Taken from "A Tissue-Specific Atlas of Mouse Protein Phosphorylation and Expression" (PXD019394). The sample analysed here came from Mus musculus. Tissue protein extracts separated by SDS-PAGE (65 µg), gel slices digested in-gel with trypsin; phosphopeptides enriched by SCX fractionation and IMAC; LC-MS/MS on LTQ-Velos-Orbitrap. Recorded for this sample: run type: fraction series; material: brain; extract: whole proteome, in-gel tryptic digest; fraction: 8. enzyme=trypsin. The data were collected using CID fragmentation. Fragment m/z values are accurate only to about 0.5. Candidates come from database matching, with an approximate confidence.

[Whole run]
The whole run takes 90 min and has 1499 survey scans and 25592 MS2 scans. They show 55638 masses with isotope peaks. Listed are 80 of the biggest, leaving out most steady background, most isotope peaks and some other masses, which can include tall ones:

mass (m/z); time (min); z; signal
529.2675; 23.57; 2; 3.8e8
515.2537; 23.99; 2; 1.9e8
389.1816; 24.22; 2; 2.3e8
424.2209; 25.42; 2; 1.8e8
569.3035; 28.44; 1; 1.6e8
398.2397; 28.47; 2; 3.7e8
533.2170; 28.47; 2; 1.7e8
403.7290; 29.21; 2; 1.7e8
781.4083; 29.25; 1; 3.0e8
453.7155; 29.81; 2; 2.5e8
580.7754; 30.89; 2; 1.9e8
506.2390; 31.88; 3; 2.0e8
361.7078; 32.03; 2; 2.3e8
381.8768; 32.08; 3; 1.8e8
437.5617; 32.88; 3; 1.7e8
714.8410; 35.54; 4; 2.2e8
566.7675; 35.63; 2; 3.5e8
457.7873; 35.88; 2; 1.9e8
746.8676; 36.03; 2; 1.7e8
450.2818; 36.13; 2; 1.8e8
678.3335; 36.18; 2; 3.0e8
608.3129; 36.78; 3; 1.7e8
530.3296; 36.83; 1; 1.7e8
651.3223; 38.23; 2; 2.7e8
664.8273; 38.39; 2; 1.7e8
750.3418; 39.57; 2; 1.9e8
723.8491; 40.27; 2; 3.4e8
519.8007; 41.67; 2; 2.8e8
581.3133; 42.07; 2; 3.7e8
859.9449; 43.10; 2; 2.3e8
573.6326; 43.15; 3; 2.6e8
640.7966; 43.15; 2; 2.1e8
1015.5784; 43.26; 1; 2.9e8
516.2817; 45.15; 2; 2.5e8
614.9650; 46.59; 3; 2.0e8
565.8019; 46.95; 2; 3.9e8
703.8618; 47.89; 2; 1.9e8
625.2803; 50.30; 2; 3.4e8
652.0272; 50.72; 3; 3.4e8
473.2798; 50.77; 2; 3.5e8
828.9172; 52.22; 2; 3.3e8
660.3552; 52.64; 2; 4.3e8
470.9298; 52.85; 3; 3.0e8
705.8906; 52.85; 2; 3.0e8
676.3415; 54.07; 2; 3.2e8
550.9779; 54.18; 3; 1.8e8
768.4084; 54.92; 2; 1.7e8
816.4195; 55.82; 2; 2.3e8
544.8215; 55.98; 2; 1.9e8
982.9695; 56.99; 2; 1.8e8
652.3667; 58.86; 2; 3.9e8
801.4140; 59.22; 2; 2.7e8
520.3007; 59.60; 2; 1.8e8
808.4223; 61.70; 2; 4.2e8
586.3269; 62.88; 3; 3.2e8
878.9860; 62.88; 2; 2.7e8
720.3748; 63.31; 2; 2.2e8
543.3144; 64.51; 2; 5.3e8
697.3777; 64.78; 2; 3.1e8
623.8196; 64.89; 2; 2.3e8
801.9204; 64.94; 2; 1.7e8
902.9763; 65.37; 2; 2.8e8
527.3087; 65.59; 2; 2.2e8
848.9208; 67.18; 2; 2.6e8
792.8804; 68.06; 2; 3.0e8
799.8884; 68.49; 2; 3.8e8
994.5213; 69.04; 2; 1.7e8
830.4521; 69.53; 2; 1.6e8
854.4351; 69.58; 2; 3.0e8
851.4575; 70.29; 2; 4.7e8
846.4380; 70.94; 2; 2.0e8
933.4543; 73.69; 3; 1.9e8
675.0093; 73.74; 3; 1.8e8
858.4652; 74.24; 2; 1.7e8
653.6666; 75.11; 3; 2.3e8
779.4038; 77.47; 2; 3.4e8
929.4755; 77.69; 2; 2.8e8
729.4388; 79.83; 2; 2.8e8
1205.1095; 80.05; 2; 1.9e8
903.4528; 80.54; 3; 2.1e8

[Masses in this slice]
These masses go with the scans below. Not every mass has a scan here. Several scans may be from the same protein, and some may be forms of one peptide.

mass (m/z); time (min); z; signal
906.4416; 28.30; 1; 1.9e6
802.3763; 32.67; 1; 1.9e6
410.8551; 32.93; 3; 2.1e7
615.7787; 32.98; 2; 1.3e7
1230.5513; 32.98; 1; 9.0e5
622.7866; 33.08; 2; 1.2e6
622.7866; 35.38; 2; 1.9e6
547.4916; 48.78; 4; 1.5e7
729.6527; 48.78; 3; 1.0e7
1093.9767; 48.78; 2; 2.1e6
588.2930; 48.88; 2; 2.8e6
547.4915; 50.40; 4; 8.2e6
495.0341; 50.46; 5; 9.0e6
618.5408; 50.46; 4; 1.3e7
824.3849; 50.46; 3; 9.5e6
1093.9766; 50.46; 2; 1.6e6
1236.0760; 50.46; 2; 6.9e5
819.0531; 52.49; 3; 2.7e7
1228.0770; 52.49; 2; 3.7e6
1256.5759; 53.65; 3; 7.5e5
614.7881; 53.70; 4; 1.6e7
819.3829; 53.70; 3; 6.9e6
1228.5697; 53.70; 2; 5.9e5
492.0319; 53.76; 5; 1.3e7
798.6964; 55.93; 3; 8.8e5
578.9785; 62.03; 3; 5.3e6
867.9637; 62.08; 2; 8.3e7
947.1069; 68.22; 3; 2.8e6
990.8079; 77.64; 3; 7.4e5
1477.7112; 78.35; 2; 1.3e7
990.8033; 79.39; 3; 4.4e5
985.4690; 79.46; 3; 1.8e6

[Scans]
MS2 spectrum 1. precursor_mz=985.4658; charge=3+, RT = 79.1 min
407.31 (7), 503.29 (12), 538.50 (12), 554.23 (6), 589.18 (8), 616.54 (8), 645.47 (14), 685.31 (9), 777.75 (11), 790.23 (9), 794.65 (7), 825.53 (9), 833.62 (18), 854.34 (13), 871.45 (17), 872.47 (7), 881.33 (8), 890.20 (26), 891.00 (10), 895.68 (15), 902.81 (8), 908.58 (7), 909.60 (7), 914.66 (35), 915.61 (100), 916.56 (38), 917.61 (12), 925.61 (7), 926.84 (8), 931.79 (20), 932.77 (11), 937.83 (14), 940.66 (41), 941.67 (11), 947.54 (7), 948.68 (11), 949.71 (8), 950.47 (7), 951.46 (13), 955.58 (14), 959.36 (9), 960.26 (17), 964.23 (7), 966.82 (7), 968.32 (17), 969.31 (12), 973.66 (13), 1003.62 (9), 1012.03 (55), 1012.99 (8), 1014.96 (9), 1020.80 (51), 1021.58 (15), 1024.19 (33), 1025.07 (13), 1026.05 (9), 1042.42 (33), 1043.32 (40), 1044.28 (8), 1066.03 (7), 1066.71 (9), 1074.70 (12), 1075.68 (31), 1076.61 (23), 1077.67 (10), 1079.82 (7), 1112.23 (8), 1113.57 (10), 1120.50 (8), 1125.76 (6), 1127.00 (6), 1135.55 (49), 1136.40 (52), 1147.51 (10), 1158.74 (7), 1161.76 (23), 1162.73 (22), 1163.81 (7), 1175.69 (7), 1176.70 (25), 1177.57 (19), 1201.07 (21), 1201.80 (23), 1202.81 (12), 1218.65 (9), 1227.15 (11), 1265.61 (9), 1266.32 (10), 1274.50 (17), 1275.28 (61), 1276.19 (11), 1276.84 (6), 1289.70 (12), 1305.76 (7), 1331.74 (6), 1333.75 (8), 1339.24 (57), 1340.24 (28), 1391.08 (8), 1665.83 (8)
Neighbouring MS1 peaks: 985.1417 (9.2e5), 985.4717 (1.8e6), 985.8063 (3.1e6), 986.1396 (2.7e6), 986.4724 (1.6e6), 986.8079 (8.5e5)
Suggested sequence: NYEFMWNPHLGYILTC[Carbamidomethyl]PSN[Deamidated]LGTGLR
Conf.: 95%
From: Creatine kinase B-type (Ckb, Q04447)
Peak identities: y9 (915.61), y23 2+ (1339.24), b16 2+ (1020.80), y20 2+ (1135.55), b15 2+ (940.66), y9 isotope (916.56), y19 2+ (1042.42), y10 (1075.68), b14 2+ (890.20), y11 (1176.70), y10 isotope (1076.61), y21 2+ (1201.07), y11 isotope (1177.57), b13 2+ (833.62), b6 (871.45), y12 2+ (645.47), b6-NH3 (854.34), y10 2+ (538.50), y12 (1289.70), y5 (503.29), b5 (685.31), y11 2+ (589.18), b13 (1665.83), b24 2+ (1391.08), y6 (616.54), b6 isotope (872.47), y11-H2O (1158.74), b22 2+ (1305.76), b3 (407.31), b4 (554.23)

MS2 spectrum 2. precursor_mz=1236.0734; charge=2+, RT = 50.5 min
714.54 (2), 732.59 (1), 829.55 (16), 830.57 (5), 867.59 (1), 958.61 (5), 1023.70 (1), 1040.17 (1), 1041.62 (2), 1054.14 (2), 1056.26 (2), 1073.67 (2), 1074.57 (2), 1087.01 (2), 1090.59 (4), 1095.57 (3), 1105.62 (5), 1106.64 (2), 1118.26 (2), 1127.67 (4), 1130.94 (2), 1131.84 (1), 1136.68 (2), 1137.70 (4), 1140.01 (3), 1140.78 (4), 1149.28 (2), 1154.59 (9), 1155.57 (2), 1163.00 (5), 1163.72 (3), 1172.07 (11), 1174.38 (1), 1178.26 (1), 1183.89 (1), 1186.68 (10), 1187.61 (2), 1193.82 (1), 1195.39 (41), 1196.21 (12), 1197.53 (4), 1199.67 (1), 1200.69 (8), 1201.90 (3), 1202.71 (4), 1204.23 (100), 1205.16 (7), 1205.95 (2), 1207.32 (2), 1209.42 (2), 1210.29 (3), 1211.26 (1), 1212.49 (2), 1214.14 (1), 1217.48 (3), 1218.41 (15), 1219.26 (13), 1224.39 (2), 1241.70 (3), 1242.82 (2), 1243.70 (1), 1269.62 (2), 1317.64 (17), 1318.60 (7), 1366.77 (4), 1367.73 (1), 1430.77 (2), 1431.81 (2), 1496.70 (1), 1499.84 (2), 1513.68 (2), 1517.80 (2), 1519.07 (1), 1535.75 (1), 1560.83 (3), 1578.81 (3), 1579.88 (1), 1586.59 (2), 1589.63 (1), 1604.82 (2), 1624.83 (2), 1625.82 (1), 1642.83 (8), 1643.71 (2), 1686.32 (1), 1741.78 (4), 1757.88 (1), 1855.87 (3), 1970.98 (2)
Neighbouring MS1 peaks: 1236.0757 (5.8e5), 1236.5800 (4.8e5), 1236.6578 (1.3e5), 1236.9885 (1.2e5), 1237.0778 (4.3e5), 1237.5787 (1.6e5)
Suggested sequence: LRFPAEDEFPDLSSHNNHM[Oxidation]AK
Conf.: 99%
From: Creatine kinase B-type (Ckb, Q04447)
Peak identities: b11 (1317.64), b7 (829.55), y10 (1154.59), y14 (1642.83), b11 isotope (1318.60), b9 (1105.62), b8 (958.61), b7 isotope (830.57), b10 (1202.71), y12 (1366.77), b15 (1741.78), b16 (1855.87), b12 (1430.77), y14 isotope (1643.71), b6 (714.54), b9 isotope (1106.64), y14-H2O (1624.83), y10 isotope (1155.57), b12 isotope (1431.81), y12 isotope (1367.73)

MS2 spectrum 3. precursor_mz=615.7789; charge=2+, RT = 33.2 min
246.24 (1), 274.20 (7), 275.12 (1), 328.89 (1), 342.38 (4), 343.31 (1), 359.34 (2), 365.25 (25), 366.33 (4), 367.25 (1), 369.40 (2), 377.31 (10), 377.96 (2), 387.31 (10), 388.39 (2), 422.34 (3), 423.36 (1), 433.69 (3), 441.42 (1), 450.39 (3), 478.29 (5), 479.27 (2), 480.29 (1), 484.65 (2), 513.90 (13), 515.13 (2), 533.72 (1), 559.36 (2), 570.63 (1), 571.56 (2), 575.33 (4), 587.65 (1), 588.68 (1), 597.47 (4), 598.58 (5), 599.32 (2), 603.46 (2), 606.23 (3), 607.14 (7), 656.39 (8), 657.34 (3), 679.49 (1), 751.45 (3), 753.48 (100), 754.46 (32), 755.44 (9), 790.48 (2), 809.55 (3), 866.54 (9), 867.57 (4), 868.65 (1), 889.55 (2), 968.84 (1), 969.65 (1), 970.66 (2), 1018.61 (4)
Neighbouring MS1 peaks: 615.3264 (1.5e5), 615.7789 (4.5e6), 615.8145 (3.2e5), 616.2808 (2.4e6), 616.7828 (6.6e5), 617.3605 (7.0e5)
Suggested sequence: GFC[Carbamidomethyl]LPPHC[Carbamidomethyl]SR
Conf.: 99%
From: Creatine kinase B-type (Ckb, Q04447)
Peak identities: y6 (753.48), y6 isotope (754.46), b3 (365.25), y8 2+ (513.90), y6 2+ (377.31), y7 (866.54), y5 (656.39), b4 (478.29), y7 isotope (867.57), b5 (575.33), b3 isotope (366.33), a4 (450.39), y5 isotope (657.34), b7 (809.55), y3 (422.34), b4 isotope (479.27), y4 (559.36)

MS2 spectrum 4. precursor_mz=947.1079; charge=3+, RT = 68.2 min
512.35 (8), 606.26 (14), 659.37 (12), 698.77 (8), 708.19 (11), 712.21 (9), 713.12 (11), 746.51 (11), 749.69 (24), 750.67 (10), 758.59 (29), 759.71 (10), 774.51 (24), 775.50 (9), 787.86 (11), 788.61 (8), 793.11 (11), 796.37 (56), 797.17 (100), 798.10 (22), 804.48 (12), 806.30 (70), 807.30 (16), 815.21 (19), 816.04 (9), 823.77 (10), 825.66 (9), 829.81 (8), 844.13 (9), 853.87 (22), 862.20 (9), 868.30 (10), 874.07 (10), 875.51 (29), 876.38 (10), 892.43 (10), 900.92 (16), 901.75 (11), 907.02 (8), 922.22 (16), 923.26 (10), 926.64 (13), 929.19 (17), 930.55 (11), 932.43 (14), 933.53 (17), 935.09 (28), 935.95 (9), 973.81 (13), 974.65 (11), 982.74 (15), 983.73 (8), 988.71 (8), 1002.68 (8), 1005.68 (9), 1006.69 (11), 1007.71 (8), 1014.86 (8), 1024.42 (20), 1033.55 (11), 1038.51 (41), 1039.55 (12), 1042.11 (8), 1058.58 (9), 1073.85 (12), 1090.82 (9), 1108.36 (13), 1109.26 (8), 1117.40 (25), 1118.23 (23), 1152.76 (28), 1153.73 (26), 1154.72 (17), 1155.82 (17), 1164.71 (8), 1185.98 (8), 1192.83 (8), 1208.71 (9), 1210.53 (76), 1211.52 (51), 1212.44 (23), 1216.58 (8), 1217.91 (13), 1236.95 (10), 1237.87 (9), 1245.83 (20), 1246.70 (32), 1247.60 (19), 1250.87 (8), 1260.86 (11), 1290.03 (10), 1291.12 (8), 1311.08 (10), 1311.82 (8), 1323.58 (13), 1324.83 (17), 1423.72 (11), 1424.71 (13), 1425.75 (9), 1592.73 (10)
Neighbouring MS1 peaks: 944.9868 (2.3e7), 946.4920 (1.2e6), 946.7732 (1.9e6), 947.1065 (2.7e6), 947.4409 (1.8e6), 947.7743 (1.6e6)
Suggested sequence: AFTSQASATMHLPATIGDYTDFYSSR selected as M+1
Conf.: 70%
Runners-up: something else (30%)
From: Fumarylacetoacetase (Fah, P35505), if the peptide is right
Peak identities: y14 2+ (797.17), y10 (1210.53), b16-H2O 2+ (806.30), y10 isotope (1211.52), y8 (1038.51), b12 (1246.70), y7 (875.51), b15 2+ (758.59), y21 2+ (1152.76), y20 2+ (1117.40), y6 (774.51), b23 2+ (1245.83), b12 isotope (1247.60), b16 2+ (815.21), y16 2+ (922.22), b19 2+ (982.74), y11 (1323.58), y12 (1424.71), y8 isotope (1039.55), y5 (659.37), y19 2+ (1073.85), b14 2+ (708.19), b8-H2O (746.51), y14 (1592.73), y7 isotope (876.38), b21 2+ (1090.82), y6 isotope (775.50), y12 isotope (1425.75), y4 (512.35), y22 2+ (1216.58)

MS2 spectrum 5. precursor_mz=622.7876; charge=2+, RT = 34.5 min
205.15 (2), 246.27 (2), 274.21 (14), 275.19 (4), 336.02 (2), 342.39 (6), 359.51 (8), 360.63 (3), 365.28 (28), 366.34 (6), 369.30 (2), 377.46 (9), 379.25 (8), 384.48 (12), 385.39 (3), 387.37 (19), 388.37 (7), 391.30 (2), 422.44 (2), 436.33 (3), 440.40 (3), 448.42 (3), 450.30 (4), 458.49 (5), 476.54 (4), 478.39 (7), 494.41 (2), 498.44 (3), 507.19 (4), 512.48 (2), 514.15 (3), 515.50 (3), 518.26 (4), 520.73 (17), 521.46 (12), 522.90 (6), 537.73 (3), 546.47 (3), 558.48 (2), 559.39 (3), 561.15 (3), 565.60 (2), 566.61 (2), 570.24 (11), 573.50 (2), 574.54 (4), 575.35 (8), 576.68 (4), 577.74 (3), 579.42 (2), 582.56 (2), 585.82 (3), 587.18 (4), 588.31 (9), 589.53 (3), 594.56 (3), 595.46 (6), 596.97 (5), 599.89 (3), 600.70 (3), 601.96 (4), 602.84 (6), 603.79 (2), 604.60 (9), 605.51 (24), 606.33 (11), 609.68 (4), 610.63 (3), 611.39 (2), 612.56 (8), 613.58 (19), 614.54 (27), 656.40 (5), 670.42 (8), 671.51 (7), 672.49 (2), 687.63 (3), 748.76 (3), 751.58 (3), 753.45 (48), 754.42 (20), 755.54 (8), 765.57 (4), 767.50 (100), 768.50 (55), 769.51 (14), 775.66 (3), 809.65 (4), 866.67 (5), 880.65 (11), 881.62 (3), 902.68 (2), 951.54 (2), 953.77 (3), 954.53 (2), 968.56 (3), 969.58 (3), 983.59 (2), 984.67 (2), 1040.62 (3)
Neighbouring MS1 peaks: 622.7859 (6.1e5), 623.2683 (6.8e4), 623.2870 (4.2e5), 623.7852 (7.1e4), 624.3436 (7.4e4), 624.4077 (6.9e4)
Relative to scan 3, the neutral mass is about 14.02 Da heavier. Shared peaks include scan 3's b3, b4 and b5. Moved by the same mass, divided by the ion's charge: that scan's y3 to 436.33, y4 to 573.50, y5 to 670.42, y6 to 767.50, y6 2+ to 384.48.
Suggested sequence: GFC[Carbamidomethyl]LPPHC[Propionamide]SR
Conf.: 75%
Runners-up: something else (25%)
From: Creatine kinase B-type (Ckb, Q04447), if the peptide is right
Peak identities: y6 (767.50), y6 isotope (768.50), b3 (365.28), y8 2+ (520.73), y6 2+ (384.48), y7 (880.65), b5 (575.35), y5 (670.42), b4 (478.39), b3 isotope (366.34), a4 (450.30), y3 (436.33), y7 isotope (881.62), y8 (1040.62), b8 (983.59), y4 (573.50), b2 (205.15)

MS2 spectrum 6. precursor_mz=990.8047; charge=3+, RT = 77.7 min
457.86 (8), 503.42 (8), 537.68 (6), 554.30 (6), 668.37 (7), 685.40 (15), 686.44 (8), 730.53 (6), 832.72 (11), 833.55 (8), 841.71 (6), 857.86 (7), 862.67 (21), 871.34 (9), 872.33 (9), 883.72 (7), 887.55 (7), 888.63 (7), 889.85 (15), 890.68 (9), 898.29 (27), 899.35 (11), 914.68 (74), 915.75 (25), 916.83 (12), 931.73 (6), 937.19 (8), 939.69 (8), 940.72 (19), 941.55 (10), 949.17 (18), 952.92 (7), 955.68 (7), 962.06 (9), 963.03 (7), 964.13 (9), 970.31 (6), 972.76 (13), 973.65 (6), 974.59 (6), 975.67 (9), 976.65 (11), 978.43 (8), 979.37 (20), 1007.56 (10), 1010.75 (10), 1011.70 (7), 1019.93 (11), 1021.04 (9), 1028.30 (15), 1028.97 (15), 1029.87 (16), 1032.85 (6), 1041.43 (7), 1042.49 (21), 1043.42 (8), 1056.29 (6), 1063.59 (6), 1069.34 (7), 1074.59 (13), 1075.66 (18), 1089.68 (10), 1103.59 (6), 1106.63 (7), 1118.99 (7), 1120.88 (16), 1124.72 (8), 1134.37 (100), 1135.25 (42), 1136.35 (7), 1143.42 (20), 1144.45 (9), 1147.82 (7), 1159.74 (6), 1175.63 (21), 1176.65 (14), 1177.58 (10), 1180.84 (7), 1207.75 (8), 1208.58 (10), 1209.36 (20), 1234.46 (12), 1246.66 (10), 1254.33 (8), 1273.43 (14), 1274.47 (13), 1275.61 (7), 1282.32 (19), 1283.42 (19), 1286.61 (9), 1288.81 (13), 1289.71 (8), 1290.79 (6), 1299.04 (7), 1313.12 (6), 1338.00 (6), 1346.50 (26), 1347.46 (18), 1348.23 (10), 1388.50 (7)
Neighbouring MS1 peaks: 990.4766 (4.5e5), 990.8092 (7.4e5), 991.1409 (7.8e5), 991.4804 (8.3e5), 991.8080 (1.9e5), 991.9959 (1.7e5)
Suggested sequence: N[Deamidated]YEFM[Oxidation]WNPHLGYILTC[Carbamidomethyl]PSNLGTGLR
Conf.: 50%
Runners-up: NYEFM[Oxidation]WN[Deamidated]PHLGYILTC[Carbamidomethyl]PSNLGTGLR (25%); NYEFM[Oxidation]WNPHLGYILTC[Carbamidomethyl]PSNLGTGLR selected as M+1 (10%); something else (15%)
From: Creatine kinase B-type (Ckb, Q04447)
Peak identities (top candidate): y9 (914.68), b14 2+ or y23 3+ (898.29), y9 isotope (915.75), y11 (1175.63), y22 2+ (1282.32), b15 2+ (949.17), b18 2+ (1120.88), b16 2+ (1028.97), y11 isotope (1176.65), y10 (1074.59), y12 (1288.81), b20 2+ (1234.46), y21 2+ or a9 (1208.58), b6-NH3 (871.34), y5 (503.42), y12 isotope (1289.71), b11-H2O (1388.50), y7 (730.53)

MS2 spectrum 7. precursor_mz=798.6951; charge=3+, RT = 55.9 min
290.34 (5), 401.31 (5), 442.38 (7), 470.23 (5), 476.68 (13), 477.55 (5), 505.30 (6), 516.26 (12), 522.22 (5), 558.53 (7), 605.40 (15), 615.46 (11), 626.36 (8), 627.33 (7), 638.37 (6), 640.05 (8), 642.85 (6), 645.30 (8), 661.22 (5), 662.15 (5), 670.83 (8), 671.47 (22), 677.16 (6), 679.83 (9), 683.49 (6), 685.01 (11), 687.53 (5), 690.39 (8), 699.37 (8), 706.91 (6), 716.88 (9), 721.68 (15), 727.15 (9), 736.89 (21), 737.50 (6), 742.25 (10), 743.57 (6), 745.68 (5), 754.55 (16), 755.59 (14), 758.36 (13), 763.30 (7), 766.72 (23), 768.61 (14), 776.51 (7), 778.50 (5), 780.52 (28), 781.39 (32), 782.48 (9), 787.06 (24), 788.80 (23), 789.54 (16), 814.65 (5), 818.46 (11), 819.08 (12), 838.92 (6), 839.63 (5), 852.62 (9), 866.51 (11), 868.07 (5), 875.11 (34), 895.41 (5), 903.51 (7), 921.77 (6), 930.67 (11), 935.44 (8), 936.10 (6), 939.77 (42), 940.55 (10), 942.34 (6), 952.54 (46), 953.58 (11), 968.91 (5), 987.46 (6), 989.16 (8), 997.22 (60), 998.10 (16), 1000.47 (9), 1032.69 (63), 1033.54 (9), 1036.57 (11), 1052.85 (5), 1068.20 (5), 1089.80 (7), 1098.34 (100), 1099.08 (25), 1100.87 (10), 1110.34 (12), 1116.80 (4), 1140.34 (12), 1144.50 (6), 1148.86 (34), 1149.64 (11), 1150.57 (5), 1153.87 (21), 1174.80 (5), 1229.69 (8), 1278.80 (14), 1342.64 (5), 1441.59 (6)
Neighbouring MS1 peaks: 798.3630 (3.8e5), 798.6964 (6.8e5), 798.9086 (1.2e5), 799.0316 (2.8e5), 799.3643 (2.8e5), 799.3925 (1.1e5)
Suggested sequence: PTMADELYDQNYPIHSVEDR selected as M+1
Conf.: 90%
Peak identities: y18 2+ (1098.34), y17 2+ (1032.69), y16 2+ (997.22), y8 (952.54), y15 2+ (939.77), y14 2+ (875.11), y19 2+ (1148.86), y12 2+ (736.89), y5 (605.40), b12 2+ (721.68), b7 (758.36), b5 (516.26), b19 2+ (1110.34), y8 isotope (953.58), y13 2+ (818.46), b9 (1036.57), y10 2+ (615.46), y6 (742.25), y11 2+ (679.83), b6 (645.30), y10 (1229.69), b11 2+ (640.05), b8-H2O (903.51), y9 2+ (558.53), b12 (1441.59), y2 (290.34)

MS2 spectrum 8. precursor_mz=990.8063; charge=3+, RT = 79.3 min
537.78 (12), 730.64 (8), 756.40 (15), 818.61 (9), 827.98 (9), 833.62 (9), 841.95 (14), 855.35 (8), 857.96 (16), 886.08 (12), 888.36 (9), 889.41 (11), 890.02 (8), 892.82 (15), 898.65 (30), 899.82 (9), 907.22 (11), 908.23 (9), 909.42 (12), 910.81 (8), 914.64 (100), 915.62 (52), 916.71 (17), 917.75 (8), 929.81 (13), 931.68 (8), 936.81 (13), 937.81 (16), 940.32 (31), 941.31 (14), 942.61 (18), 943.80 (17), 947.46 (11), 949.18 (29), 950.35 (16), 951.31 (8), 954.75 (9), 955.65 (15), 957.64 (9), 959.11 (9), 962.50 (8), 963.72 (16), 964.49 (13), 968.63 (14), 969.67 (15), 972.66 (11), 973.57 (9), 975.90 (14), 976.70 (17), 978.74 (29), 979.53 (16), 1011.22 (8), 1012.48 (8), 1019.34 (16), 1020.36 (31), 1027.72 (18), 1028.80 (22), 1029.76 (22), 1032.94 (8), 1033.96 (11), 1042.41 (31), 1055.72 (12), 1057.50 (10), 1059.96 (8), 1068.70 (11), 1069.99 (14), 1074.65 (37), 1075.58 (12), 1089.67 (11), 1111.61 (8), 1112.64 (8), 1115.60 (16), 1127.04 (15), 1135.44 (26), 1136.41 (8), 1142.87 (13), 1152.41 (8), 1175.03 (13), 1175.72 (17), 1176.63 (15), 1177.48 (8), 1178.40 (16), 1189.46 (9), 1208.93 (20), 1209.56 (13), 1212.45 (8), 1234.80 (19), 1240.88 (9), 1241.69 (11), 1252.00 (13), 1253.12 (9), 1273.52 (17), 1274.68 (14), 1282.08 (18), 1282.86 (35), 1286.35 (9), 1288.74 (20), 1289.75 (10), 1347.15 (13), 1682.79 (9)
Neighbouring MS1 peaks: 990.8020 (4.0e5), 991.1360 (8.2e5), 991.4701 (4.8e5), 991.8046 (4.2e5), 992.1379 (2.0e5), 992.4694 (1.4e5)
Suggested sequence: NYEFM[Oxidation]WN[Deamidated]PHLGYILTC[Carbamidomethyl]PSNLGTGLR
Conf.: 55%
Runners-up: N[Deamidated]YEFM[Oxidation]WNPHLGYILTC[Carbamidomethyl]PSNLGTGLR (30%); something else (15%)
The peaks do not settle the modification site.
From: Creatine kinase B-type (Ckb, Q04447), if the peptide is right
Peak identities (top candidate): y9 (914.64), y9 isotope (915.62), y10 (1074.65), y22 2+ (1282.86), b16-H2O 2+ (1020.36), y19 2+ (1042.41), b15-H2O 2+ (940.32), b14 2+ or y23 3+ (898.65), b15 2+ (949.18), y12 (1288.74), b20 2+ (1234.80), y11 (1175.72), b19 2+ (1178.40), y11 isotope (1176.63), b13 2+ (841.95), y17 2+ (936.81), y10 isotope (1075.58), y12 isotope (1289.75), b13 (1682.79), y7 (730.64)

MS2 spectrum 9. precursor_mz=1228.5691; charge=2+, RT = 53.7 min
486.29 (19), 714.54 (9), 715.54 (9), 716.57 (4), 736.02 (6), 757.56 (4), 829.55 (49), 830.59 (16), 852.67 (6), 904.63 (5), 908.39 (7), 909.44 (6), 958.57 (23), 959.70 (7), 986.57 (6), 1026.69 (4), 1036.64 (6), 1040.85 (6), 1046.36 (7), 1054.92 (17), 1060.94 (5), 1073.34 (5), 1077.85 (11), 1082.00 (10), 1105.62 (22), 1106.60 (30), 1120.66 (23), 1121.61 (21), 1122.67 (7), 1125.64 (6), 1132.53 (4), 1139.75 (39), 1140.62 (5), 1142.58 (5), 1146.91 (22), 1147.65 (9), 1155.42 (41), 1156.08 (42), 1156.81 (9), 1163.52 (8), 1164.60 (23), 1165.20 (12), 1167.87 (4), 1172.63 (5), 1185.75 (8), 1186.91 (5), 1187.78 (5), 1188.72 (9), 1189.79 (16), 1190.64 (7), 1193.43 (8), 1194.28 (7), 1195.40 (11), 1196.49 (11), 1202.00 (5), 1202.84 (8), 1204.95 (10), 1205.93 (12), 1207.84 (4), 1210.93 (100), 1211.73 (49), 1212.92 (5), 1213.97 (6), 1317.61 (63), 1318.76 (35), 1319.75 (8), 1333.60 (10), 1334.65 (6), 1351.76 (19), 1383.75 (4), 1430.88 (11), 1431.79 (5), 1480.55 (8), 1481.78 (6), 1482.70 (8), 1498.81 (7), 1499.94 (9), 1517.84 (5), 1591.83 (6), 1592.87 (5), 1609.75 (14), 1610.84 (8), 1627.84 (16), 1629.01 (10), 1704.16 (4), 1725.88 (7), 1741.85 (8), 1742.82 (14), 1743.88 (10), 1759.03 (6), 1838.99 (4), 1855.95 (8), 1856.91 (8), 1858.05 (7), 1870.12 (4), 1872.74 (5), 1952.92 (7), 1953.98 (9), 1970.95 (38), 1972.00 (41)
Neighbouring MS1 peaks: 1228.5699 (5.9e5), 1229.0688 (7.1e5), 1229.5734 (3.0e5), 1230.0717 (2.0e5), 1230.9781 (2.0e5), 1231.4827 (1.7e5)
Compared with scan 2, this peptide measures about 15.01 Da lighter. The peaks in common include that scan's b6, b7, b8, b9, b11, b12, b15 and b16. Moved by the same mass: scan 2's y10 to 1139.75, y12 to 1351.76, y14 to 1627.84.
Suggested sequence: LRFPAEDEFPDLSSHNN[Deamidated]HMAK
Conf.: 85%
Runners-up: LRFPAEDEFPDLSSHN[Deamidated]NHMAK (10%)
The peaks do not settle the modification site.
From: Creatine kinase B-type (Ckb, Q04447)
Peak identities (top candidate): b11 (1317.61), b7 (829.55), b17 isotope (1972.00), y10 (1139.75), b17 (1970.95), b11 isotope (1318.76), b8 (958.57), b9 (1105.62), y4 (486.29), y12 (1351.76), y14 (1627.84), b7 isotope (830.59), y15 (1742.82), y14-H2O (1609.75), b12 (1430.88), y12-H2O (1333.60), y15 isotope (1743.88), y14 isotope (1629.01), b6 (714.54), b17-NH3 (1953.98), b16 isotope (1856.91), b16 (1855.95), b15 (1741.85), b8 isotope (959.70), b17-H2O (1952.92), y15-NH3 (1725.88), y13 (1498.81), y10 isotope (1140.62), b12 isotope (1431.79), b13 (1517.84), b16-NH3 (1838.99)

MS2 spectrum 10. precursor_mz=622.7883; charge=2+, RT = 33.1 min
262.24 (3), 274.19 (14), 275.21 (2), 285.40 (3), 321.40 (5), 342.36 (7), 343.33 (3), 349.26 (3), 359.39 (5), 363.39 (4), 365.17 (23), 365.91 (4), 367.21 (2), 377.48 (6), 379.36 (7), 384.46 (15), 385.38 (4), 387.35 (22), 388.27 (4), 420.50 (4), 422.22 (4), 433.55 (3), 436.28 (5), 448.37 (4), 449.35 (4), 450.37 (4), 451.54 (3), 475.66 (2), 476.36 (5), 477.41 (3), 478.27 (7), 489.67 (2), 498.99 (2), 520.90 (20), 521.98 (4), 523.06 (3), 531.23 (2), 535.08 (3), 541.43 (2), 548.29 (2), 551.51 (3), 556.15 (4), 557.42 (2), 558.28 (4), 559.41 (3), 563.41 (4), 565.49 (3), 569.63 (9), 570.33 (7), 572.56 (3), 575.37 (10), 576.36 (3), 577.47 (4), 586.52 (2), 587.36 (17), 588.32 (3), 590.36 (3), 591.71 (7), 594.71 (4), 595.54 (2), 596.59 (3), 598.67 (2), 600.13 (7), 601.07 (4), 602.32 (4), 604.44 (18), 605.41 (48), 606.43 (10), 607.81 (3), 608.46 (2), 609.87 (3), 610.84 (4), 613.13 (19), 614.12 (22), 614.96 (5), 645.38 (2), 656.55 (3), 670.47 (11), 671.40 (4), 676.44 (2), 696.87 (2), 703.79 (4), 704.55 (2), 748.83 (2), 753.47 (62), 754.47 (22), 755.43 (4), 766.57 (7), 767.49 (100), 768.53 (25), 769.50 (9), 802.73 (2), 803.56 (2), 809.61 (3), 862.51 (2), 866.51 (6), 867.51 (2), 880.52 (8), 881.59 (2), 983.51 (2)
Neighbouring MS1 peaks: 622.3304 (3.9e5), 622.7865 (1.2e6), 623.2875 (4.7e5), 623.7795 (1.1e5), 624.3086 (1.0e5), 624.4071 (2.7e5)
Compared with scan 3, this peptide measures about 14.02 Da heavier. Recurring here: scan 3's b3, b4 and b5. Moved by the same mass, divided by the ion's charge: that scan's y3 to 436.28, y5 to 670.47, y6 to 767.49, y6 2+ to 384.46, y7 to 880.52.
Suggested sequence: GFC[Carbamidomethyl]LPPHC[Propionamide]SR
Conf.: 90%
From: Creatine kinase B-type (Ckb, Q04447)
Peak identities: y6 (767.49), y6 isotope (768.53), b3 (365.17), p-H2O 2+ (614.12), y8 2+ (520.90), y6 2+ (384.46), y5 (670.47), b5 (575.37), y7 (880.52), b4 (478.27), y3 (436.28), y5 isotope (671.40), y2 (262.24), b5 isotope (576.36), y7 isotope (881.59), b5-H2O (557.42), y7-H2O (862.51), b8 (983.51)

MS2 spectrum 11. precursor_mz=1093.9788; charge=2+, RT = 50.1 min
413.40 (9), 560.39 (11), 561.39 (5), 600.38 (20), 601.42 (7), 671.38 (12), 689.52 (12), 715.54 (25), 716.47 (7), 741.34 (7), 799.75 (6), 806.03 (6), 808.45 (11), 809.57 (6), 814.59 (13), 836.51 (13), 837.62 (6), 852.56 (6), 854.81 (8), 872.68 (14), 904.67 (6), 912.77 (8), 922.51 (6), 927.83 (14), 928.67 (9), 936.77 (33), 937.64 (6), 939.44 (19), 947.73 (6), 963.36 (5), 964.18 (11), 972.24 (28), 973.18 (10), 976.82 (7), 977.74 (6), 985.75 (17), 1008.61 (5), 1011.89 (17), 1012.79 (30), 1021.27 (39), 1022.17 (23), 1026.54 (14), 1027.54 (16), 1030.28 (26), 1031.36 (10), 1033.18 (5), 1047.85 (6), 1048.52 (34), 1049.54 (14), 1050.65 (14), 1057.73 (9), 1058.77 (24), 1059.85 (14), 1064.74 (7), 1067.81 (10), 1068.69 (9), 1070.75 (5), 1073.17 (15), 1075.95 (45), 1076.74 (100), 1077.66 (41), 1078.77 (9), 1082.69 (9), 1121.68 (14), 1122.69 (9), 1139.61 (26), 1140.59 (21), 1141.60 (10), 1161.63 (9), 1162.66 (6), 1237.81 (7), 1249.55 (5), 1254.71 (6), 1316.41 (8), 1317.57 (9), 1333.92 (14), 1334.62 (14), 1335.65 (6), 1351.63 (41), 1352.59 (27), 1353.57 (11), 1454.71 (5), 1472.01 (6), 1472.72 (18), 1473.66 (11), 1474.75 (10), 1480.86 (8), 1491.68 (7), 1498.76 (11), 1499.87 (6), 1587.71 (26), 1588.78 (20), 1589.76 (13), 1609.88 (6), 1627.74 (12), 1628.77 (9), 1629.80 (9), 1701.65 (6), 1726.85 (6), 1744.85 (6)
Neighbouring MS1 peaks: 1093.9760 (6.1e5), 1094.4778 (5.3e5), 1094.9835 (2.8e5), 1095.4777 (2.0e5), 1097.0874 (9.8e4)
Compared with scan 9, the neutral mass is about 269.18 Da lighter. Shared peaks include that scan's y10, y12, y13 and y14. Shifted by that mass: scan 9's b7 to 560.39 (b5 here), b9 to 836.51 (b7 here), b11 to 1048.52 (b9 here), b12 to 1161.63 (b10 here), b15 to 1472.72 (b13 here).
Suggested sequence: FPAEDEFPDLSSHN[Deamidated]NHMAK
Conf.: 85%
Runners-up: FPAEDEFPDLSSHNN[Deamidated]HMAK (15%)
The peaks do not settle the modification site.
From: Creatine kinase B-type (Ckb, Q04447)
Peak identities (top candidate): y12 (1351.63), b18 2+ (1021.27), b9 (1048.52), y16 2+ (936.77), y17 2+ (972.24), y12 isotope (1352.59), b14 (1587.71), y10 (1139.61), y10 isotope (1140.59), y5 (600.38), b14 isotope (1588.78), y8 (939.44), b13 (1472.72), y9 (1026.54), b9 isotope (1049.54), y12-NH3 (1334.62), b7 (836.51), y14 2+ (814.59), b6-H2O (671.38), y14 (1627.74), b5 (560.39), y13 (1498.76), a7 (808.45), b13 isotope (1473.66), b12-H2O (1317.57), b10 (1161.63), y14 isotope (1628.77), y5 isotope (601.42), y8-NH3 (922.51), y11 (1254.71), b10 isotope (1162.66), y7 (852.56), b15 (1701.65), b12 (1335.65), y13 isotope (1499.87), b7 isotope (837.62), y14-H2O (1609.88), y9-H2O (1008.61), b5 isotope (561.39), b13-H2O (1454.71)

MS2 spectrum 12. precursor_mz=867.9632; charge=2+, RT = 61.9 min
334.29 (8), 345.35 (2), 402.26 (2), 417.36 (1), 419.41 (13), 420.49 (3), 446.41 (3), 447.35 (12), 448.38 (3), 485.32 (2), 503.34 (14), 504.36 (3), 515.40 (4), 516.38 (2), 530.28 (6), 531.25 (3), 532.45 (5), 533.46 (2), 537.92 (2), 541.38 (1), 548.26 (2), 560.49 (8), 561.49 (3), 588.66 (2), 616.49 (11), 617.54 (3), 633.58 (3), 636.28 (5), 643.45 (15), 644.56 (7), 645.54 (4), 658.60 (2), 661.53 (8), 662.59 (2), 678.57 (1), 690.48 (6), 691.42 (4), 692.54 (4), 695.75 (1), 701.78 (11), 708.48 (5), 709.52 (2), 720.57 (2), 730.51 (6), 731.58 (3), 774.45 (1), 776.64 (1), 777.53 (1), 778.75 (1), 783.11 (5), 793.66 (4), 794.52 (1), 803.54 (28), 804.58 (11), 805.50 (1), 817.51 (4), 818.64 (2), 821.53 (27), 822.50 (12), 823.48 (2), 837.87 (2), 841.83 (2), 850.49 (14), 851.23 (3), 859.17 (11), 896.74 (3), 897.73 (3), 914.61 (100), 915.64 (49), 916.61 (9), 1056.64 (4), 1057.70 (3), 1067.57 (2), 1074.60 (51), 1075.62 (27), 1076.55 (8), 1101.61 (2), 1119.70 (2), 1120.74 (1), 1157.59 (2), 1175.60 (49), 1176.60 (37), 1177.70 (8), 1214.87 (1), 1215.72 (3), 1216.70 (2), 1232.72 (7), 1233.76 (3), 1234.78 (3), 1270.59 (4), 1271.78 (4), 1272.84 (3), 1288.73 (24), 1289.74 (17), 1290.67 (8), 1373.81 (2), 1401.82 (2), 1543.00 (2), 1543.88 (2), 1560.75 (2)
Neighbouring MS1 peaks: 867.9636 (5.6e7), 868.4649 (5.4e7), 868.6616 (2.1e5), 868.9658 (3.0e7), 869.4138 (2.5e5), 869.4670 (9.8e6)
Suggested sequence: LGYILTC[Carbamidomethyl]PSNLGTGLR
Conf.: 99%
From: Creatine kinase B-type (Ckb, Q04447) (or a close relative)
Peak identities: y9 (914.61), y10 (1074.60), y11 (1175.60), y9 isotope (915.64), y11 isotope (1176.60), b7-H2O (803.54), y10 isotope (1075.62), b7 (821.53), y12 (1288.73), b12 (1289.74), b6-H2O (643.45), y5 (503.34), a4 (419.41), b4 (447.35), b7 isotope (822.50), p-H2O 2+ (859.17), y6 (616.49), y13 2+ (701.78), b7-H2O isotope (804.58), b5 (560.49), b3 (334.29), b6 (661.53), b12 isotope (1290.67), b11 (1232.72), b6-H2O isotope (644.56), y7 (730.51), a5 (532.45), y14 2+ (783.11), y8 (817.51), y10-H2O (1056.64), a6 (633.58), b11 isotope (1233.76), y5 isotope (504.36), b5 isotope (561.49), y4 (446.41), y7 isotope (731.58), b11-NH3 (1215.72), b4 isotope (448.38), y10-H2O isotope (1057.70), y6 isotope (617.54), y3 (345.35), b15 (1560.75), y13 (1401.82), b10 (1119.70), y8 isotope (818.64), b6 isotope (662.59), b11-NH3 isotope (1216.70), b10-H2O (1101.61), b10 isotope (1120.74)

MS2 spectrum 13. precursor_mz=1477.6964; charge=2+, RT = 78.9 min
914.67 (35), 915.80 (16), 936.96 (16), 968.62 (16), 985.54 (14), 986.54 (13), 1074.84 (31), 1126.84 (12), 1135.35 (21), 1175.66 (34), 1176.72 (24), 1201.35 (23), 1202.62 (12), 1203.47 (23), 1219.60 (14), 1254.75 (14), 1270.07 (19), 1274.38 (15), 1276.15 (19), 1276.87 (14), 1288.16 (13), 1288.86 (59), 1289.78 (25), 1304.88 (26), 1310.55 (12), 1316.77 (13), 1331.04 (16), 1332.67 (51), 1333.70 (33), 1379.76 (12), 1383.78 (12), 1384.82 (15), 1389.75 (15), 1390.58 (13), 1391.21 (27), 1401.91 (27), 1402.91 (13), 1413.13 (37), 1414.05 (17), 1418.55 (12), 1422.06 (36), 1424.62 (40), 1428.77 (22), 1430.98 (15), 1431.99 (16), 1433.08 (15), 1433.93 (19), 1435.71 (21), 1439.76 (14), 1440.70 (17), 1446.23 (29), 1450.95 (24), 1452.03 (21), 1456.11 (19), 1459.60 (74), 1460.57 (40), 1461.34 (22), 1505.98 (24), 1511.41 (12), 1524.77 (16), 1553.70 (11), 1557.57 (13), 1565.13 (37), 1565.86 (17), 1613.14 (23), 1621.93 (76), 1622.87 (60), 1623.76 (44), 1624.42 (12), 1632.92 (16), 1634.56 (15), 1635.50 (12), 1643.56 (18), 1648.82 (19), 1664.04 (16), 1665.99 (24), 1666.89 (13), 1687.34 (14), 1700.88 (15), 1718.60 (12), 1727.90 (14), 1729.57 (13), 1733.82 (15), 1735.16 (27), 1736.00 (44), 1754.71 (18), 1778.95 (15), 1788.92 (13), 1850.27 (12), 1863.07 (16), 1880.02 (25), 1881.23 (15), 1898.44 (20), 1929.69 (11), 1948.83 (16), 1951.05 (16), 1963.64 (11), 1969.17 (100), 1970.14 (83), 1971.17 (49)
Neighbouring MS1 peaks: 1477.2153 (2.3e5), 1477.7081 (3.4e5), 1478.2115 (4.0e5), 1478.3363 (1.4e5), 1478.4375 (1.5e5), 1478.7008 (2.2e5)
Suggested sequence: NYEFMWN[Deamidated]PHLGYILTC[Carbamidomethyl]PSNLGTGLR
Conf.: 25%
Runners-up: NYEFMWNPHLGYILTC[Carbamidomethyl]PSN[Deamidated]LGTGLR (10%); N[Deamidated]YEFMWNPHLGYILTC[Carbamidomethyl]PSNLGTGLR (5%); NYEFMWNPHLGYILTC[Carbamidomethyl]PSNLGTGLR selected as M+1 (5%); something else (55%)
From: Creatine kinase B-type (Ckb, Q04447), if the peptide is right
Peak identities (top candidate): y18 (1969.17), y18 isotope (1970.14), y15 (1621.93), y15 isotope (1622.87), y12 (1288.86), y14 (1565.13), y9 (914.67), y11 (1175.66), y10 (1074.84), y13 (1401.91), y16 (1735.16), y12 isotope (1289.78), y11 isotope (1176.72), y21 2+ (1201.35), b9-NH3 (1203.47), b13-H2O (1648.82), b15-H2O (1863.07), b7-H2O (968.62), y9 isotope (915.80), y13 isotope (1402.91), b10-NH3 (1316.77), b9-H2O (1202.62), b12 (1553.70)

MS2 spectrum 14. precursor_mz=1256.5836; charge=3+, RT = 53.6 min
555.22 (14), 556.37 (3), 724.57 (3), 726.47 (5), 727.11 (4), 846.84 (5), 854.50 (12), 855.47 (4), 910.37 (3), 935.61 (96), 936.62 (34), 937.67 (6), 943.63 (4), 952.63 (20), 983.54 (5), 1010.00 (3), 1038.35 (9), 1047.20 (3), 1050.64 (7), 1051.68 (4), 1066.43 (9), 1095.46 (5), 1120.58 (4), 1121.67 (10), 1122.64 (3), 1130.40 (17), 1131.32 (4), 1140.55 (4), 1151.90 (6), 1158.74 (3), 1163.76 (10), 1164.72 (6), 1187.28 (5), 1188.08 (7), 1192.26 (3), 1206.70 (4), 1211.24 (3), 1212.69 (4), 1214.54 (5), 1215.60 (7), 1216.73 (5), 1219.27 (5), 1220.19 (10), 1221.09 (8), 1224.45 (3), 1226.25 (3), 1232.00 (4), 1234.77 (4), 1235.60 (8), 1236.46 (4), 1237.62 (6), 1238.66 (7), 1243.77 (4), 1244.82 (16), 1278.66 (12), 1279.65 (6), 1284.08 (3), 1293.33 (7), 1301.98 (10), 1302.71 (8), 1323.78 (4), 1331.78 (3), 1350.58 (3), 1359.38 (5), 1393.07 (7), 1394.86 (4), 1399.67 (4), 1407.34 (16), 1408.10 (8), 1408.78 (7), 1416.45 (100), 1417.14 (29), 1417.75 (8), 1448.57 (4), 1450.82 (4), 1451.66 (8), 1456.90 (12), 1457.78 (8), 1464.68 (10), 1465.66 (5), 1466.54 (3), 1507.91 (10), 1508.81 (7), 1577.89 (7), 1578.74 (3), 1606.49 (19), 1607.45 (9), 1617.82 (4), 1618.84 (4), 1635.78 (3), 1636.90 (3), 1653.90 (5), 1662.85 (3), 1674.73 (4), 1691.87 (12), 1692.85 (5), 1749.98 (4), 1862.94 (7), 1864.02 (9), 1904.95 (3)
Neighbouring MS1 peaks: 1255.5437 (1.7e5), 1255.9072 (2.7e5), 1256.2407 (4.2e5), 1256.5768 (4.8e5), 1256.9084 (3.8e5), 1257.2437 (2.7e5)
Suggested sequence: no reliable match

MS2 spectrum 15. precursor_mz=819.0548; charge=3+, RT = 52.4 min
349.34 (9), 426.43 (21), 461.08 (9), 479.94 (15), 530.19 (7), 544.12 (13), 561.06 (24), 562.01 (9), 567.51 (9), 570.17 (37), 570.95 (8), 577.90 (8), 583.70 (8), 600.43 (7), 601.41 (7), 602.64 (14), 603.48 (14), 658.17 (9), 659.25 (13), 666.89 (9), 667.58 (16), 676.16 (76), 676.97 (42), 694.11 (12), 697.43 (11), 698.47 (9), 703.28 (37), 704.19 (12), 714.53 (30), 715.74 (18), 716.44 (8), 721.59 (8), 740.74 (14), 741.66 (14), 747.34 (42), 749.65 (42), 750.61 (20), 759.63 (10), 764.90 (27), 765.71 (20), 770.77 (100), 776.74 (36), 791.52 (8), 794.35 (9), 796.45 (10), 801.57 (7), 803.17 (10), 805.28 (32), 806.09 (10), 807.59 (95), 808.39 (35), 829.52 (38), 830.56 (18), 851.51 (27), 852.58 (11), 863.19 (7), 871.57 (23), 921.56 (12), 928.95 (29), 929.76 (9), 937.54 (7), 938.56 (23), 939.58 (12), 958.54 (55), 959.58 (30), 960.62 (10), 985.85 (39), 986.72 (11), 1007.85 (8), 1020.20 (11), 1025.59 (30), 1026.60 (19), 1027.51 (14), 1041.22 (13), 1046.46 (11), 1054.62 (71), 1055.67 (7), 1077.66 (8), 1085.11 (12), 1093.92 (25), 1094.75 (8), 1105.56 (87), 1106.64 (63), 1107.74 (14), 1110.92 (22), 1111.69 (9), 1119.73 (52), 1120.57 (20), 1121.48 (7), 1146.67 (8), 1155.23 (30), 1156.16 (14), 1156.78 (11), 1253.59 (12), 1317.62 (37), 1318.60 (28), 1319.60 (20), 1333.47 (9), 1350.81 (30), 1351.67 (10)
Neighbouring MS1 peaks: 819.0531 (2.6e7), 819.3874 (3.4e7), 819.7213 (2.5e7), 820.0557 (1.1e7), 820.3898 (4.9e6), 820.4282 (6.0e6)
Relative to scan 9, the neutral mass is about 0.98 Da lighter. Shared peaks include that scan's b7, b8, b9 and b11.
Suggested sequence: LRFPAEDEFPDLSSHNNHMAK
Conf.: 99%
From: Creatine kinase B-type (Ckb, Q04447)
Peak identities: b20 3+ (770.77), b9 (1105.56), y12 2+ (676.16), b9 isotope (1106.64), b8 (958.54), b19 2+ (1119.73), y13 2+ (749.65), b17 2+ (985.85), b7 (829.52), y10 2+ (570.17), b11 (1317.62), b18 3+ (703.28), b8 isotope (959.58), y6 or b6 (714.53), y12 (1350.81), b20 2+ (1155.23), y9 (1025.59), b11 isotope (1318.60), y7 (851.51), y19 2+ (1093.92), y15 2+ or b15 2+ (871.57), y8 (938.56), y7 2+ (426.43), y9 isotope (1026.60), b7 isotope (830.56), b8 2+ (479.94), y11 (1253.59), y8 isotope (939.58), y7 isotope (852.58), y18 2+ (1020.20), y12 isotope (1351.67), b14 2+ (803.17), b13 2+ (759.63), y3 (349.34), b5-H2O (567.51), a9 (1077.66), a7 (801.57), y5 (600.43)

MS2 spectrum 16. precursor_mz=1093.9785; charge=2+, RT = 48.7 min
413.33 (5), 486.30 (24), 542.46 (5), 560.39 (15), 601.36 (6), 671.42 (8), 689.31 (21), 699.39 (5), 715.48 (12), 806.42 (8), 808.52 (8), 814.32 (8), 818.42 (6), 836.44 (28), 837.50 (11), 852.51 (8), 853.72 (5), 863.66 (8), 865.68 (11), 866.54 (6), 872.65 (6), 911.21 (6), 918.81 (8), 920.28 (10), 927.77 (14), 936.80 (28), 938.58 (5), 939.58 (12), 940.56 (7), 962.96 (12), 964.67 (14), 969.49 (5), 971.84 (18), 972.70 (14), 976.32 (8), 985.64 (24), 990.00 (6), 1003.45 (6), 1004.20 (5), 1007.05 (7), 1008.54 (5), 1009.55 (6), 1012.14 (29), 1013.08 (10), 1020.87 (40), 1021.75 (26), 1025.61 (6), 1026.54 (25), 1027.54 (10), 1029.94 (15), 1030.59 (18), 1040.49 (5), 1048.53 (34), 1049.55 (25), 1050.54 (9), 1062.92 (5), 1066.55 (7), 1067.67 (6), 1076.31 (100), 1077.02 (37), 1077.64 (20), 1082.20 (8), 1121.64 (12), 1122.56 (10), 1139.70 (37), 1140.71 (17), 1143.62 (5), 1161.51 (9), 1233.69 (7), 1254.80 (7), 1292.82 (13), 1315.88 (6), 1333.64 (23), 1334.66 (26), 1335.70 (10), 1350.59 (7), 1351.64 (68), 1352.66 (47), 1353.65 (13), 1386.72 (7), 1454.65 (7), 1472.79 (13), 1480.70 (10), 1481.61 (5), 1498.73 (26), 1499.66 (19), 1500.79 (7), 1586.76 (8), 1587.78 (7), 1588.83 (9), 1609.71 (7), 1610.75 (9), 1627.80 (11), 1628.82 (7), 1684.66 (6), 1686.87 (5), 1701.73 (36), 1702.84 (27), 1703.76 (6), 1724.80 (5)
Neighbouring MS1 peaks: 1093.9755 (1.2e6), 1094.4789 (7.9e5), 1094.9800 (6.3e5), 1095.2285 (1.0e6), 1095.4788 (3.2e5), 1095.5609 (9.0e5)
Same precursor as scan 11. A modification may sit on another residue here, which would move the fragments between the two sites. The peaks in common include that scan's b15, y7, y8, y9, y10, y12, y13 and y14.
Suggested sequence: FPAEDEFPDLSSHNN[Deamidated]HMAK
Conf.: 95%
From: Creatine kinase B-type (Ckb, Q04447)
Peak identities: y12 (1351.64), y12 isotope (1352.66), y18 2+ or b18 2+ (1020.87), y10 (1139.70), b15 (1701.73), b9 (1048.53), b7 (836.44), b15 isotope (1702.84), y12-NH3 (1334.66), y13 (1498.73), b9 isotope (1049.55), y9 (1026.54), y4 (486.30), b17 2+ (985.64), y12-H2O (1333.64), b6 (689.31), y13 isotope (1499.66), y10 isotope (1140.71), b5 (560.39), b13 (1472.79), y8 (939.58), y6 (715.48), y10-H2O (1121.64), y14 (1627.80), b7 isotope (837.50), y13-H2O (1480.70), y9 isotope (1027.54), b10 (1161.51), y14-NH3 (1610.75), b6-H2O (671.42), b14 (1586.76), y7 (852.51), a7 (808.52), y14-H2O (1609.71), y14 isotope (1628.82), b14 isotope (1587.78), b13-H2O (1454.65), y8 isotope (940.56), y9-NH3 (1009.55), b15-NH3 (1684.66), b7-H2O (818.42), y5 (601.36), y9-H2O (1008.54), y15-H2O (1724.80), b10-H2O (1143.62)

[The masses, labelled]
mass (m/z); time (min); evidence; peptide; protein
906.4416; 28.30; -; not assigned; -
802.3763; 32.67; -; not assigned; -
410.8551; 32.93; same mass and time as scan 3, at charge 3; GFC[Carbamidomethyl]LPPHC[Carbamidomethyl]SR; Ckb
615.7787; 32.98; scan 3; GFC[Carbamidomethyl]LPPHC[Carbamidomethyl]SR; Ckb
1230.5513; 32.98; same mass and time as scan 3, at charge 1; GFC[Carbamidomethyl]LPPHC[Carbamidomethyl]SR; Ckb
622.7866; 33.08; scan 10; GFC[Carbamidomethyl]LPPHC[Propionamide]SR; Ckb
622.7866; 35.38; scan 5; GFC[Carbamidomethyl]LPPHC[Propionamide]SR (uncertain); Ckb, if the peptide is right
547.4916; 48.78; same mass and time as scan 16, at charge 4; FPAEDEFPDLSSHNN[Deamidated]HMAK; Ckb
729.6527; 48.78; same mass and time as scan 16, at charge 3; FPAEDEFPDLSSHNN[Deamidated]HMAK; Ckb
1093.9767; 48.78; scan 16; FPAEDEFPDLSSHNN[Deamidated]HMAK; Ckb
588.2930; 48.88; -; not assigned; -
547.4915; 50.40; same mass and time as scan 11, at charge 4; FPAEDEFPDLSSHN[Deamidated]NHMAK (site uncertain); Ckb
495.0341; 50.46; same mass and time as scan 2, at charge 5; LRFPAEDEFPDLSSHNNHM[Oxidation]AK; Ckb
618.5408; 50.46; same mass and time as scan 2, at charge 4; LRFPAEDEFPDLSSHNNHM[Oxidation]AK; Ckb
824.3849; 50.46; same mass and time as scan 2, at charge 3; LRFPAEDEFPDLSSHNNHM[Oxidation]AK; Ckb
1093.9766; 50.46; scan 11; FPAEDEFPDLSSHN[Deamidated]NHMAK (site uncertain); Ckb
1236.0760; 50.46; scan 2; LRFPAEDEFPDLSSHNNHM[Oxidation]AK; Ckb
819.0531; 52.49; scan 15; LRFPAEDEFPDLSSHNNHMAK; Ckb
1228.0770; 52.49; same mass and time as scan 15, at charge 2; LRFPAEDEFPDLSSHNNHMAK; Ckb
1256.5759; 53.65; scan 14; not assigned; -
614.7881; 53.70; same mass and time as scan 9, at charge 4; LRFPAEDEFPDLSSHNN[Deamidated]HMAK (site uncertain); Ckb
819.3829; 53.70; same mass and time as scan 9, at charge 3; LRFPAEDEFPDLSSHNN[Deamidated]HMAK (site uncertain); Ckb
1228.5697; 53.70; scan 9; LRFPAEDEFPDLSSHNN[Deamidated]HMAK (site uncertain); Ckb
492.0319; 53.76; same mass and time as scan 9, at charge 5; LRFPAEDEFPDLSSHNN[Deamidated]HMAK (site uncertain); Ckb
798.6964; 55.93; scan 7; PTMADELYDQNYPIHSVEDR selected as M+1; -
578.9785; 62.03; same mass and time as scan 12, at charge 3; LGYILTC[Carbamidomethyl]PSNLGTGLR; Ckb (or a close relative)
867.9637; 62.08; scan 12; LGYILTC[Carbamidomethyl]PSNLGTGLR; Ckb (or a close relative)
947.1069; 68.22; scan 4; AFTSQASATMHLPATIGDYTDFYSSR selected as M+1 (uncertain); Fah, if the peptide is right
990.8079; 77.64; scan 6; N[Deamidated]YEFM[Oxidation]WNPHLGYILTC[Carbamidomethyl]PSNLGTGLR (modification uncertain); Ckb
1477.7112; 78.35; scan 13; NYEFMWN[Deamidated]PHLGYILTC[Carbamidomethyl]PSNLGTGLR (only a guess); Ckb, if the peptide is right
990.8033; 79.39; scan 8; NYEFM[Oxidation]WN[Deamidated]PHLGYILTC[Carbamidomethyl]PSNLGTGLR (uncertain); Ckb, if the peptide is right
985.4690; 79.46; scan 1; NYEFMWNPHLGYILTC[Carbamidomethyl]PSN[Deamidated]LGTGLR; Ckb

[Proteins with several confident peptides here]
- Scans 1, 2, 3, 6, 9, 10, 11, 12, 15 and 16: 5 peptides of Creatine kinase B-type (Ckb, Q04447). These scans cover residues 12-32, 139-148 and 268-292 of its 381 residues. 1 of the peptides could also come from a close relative. Scans 5, 8 and 13 may belong here too.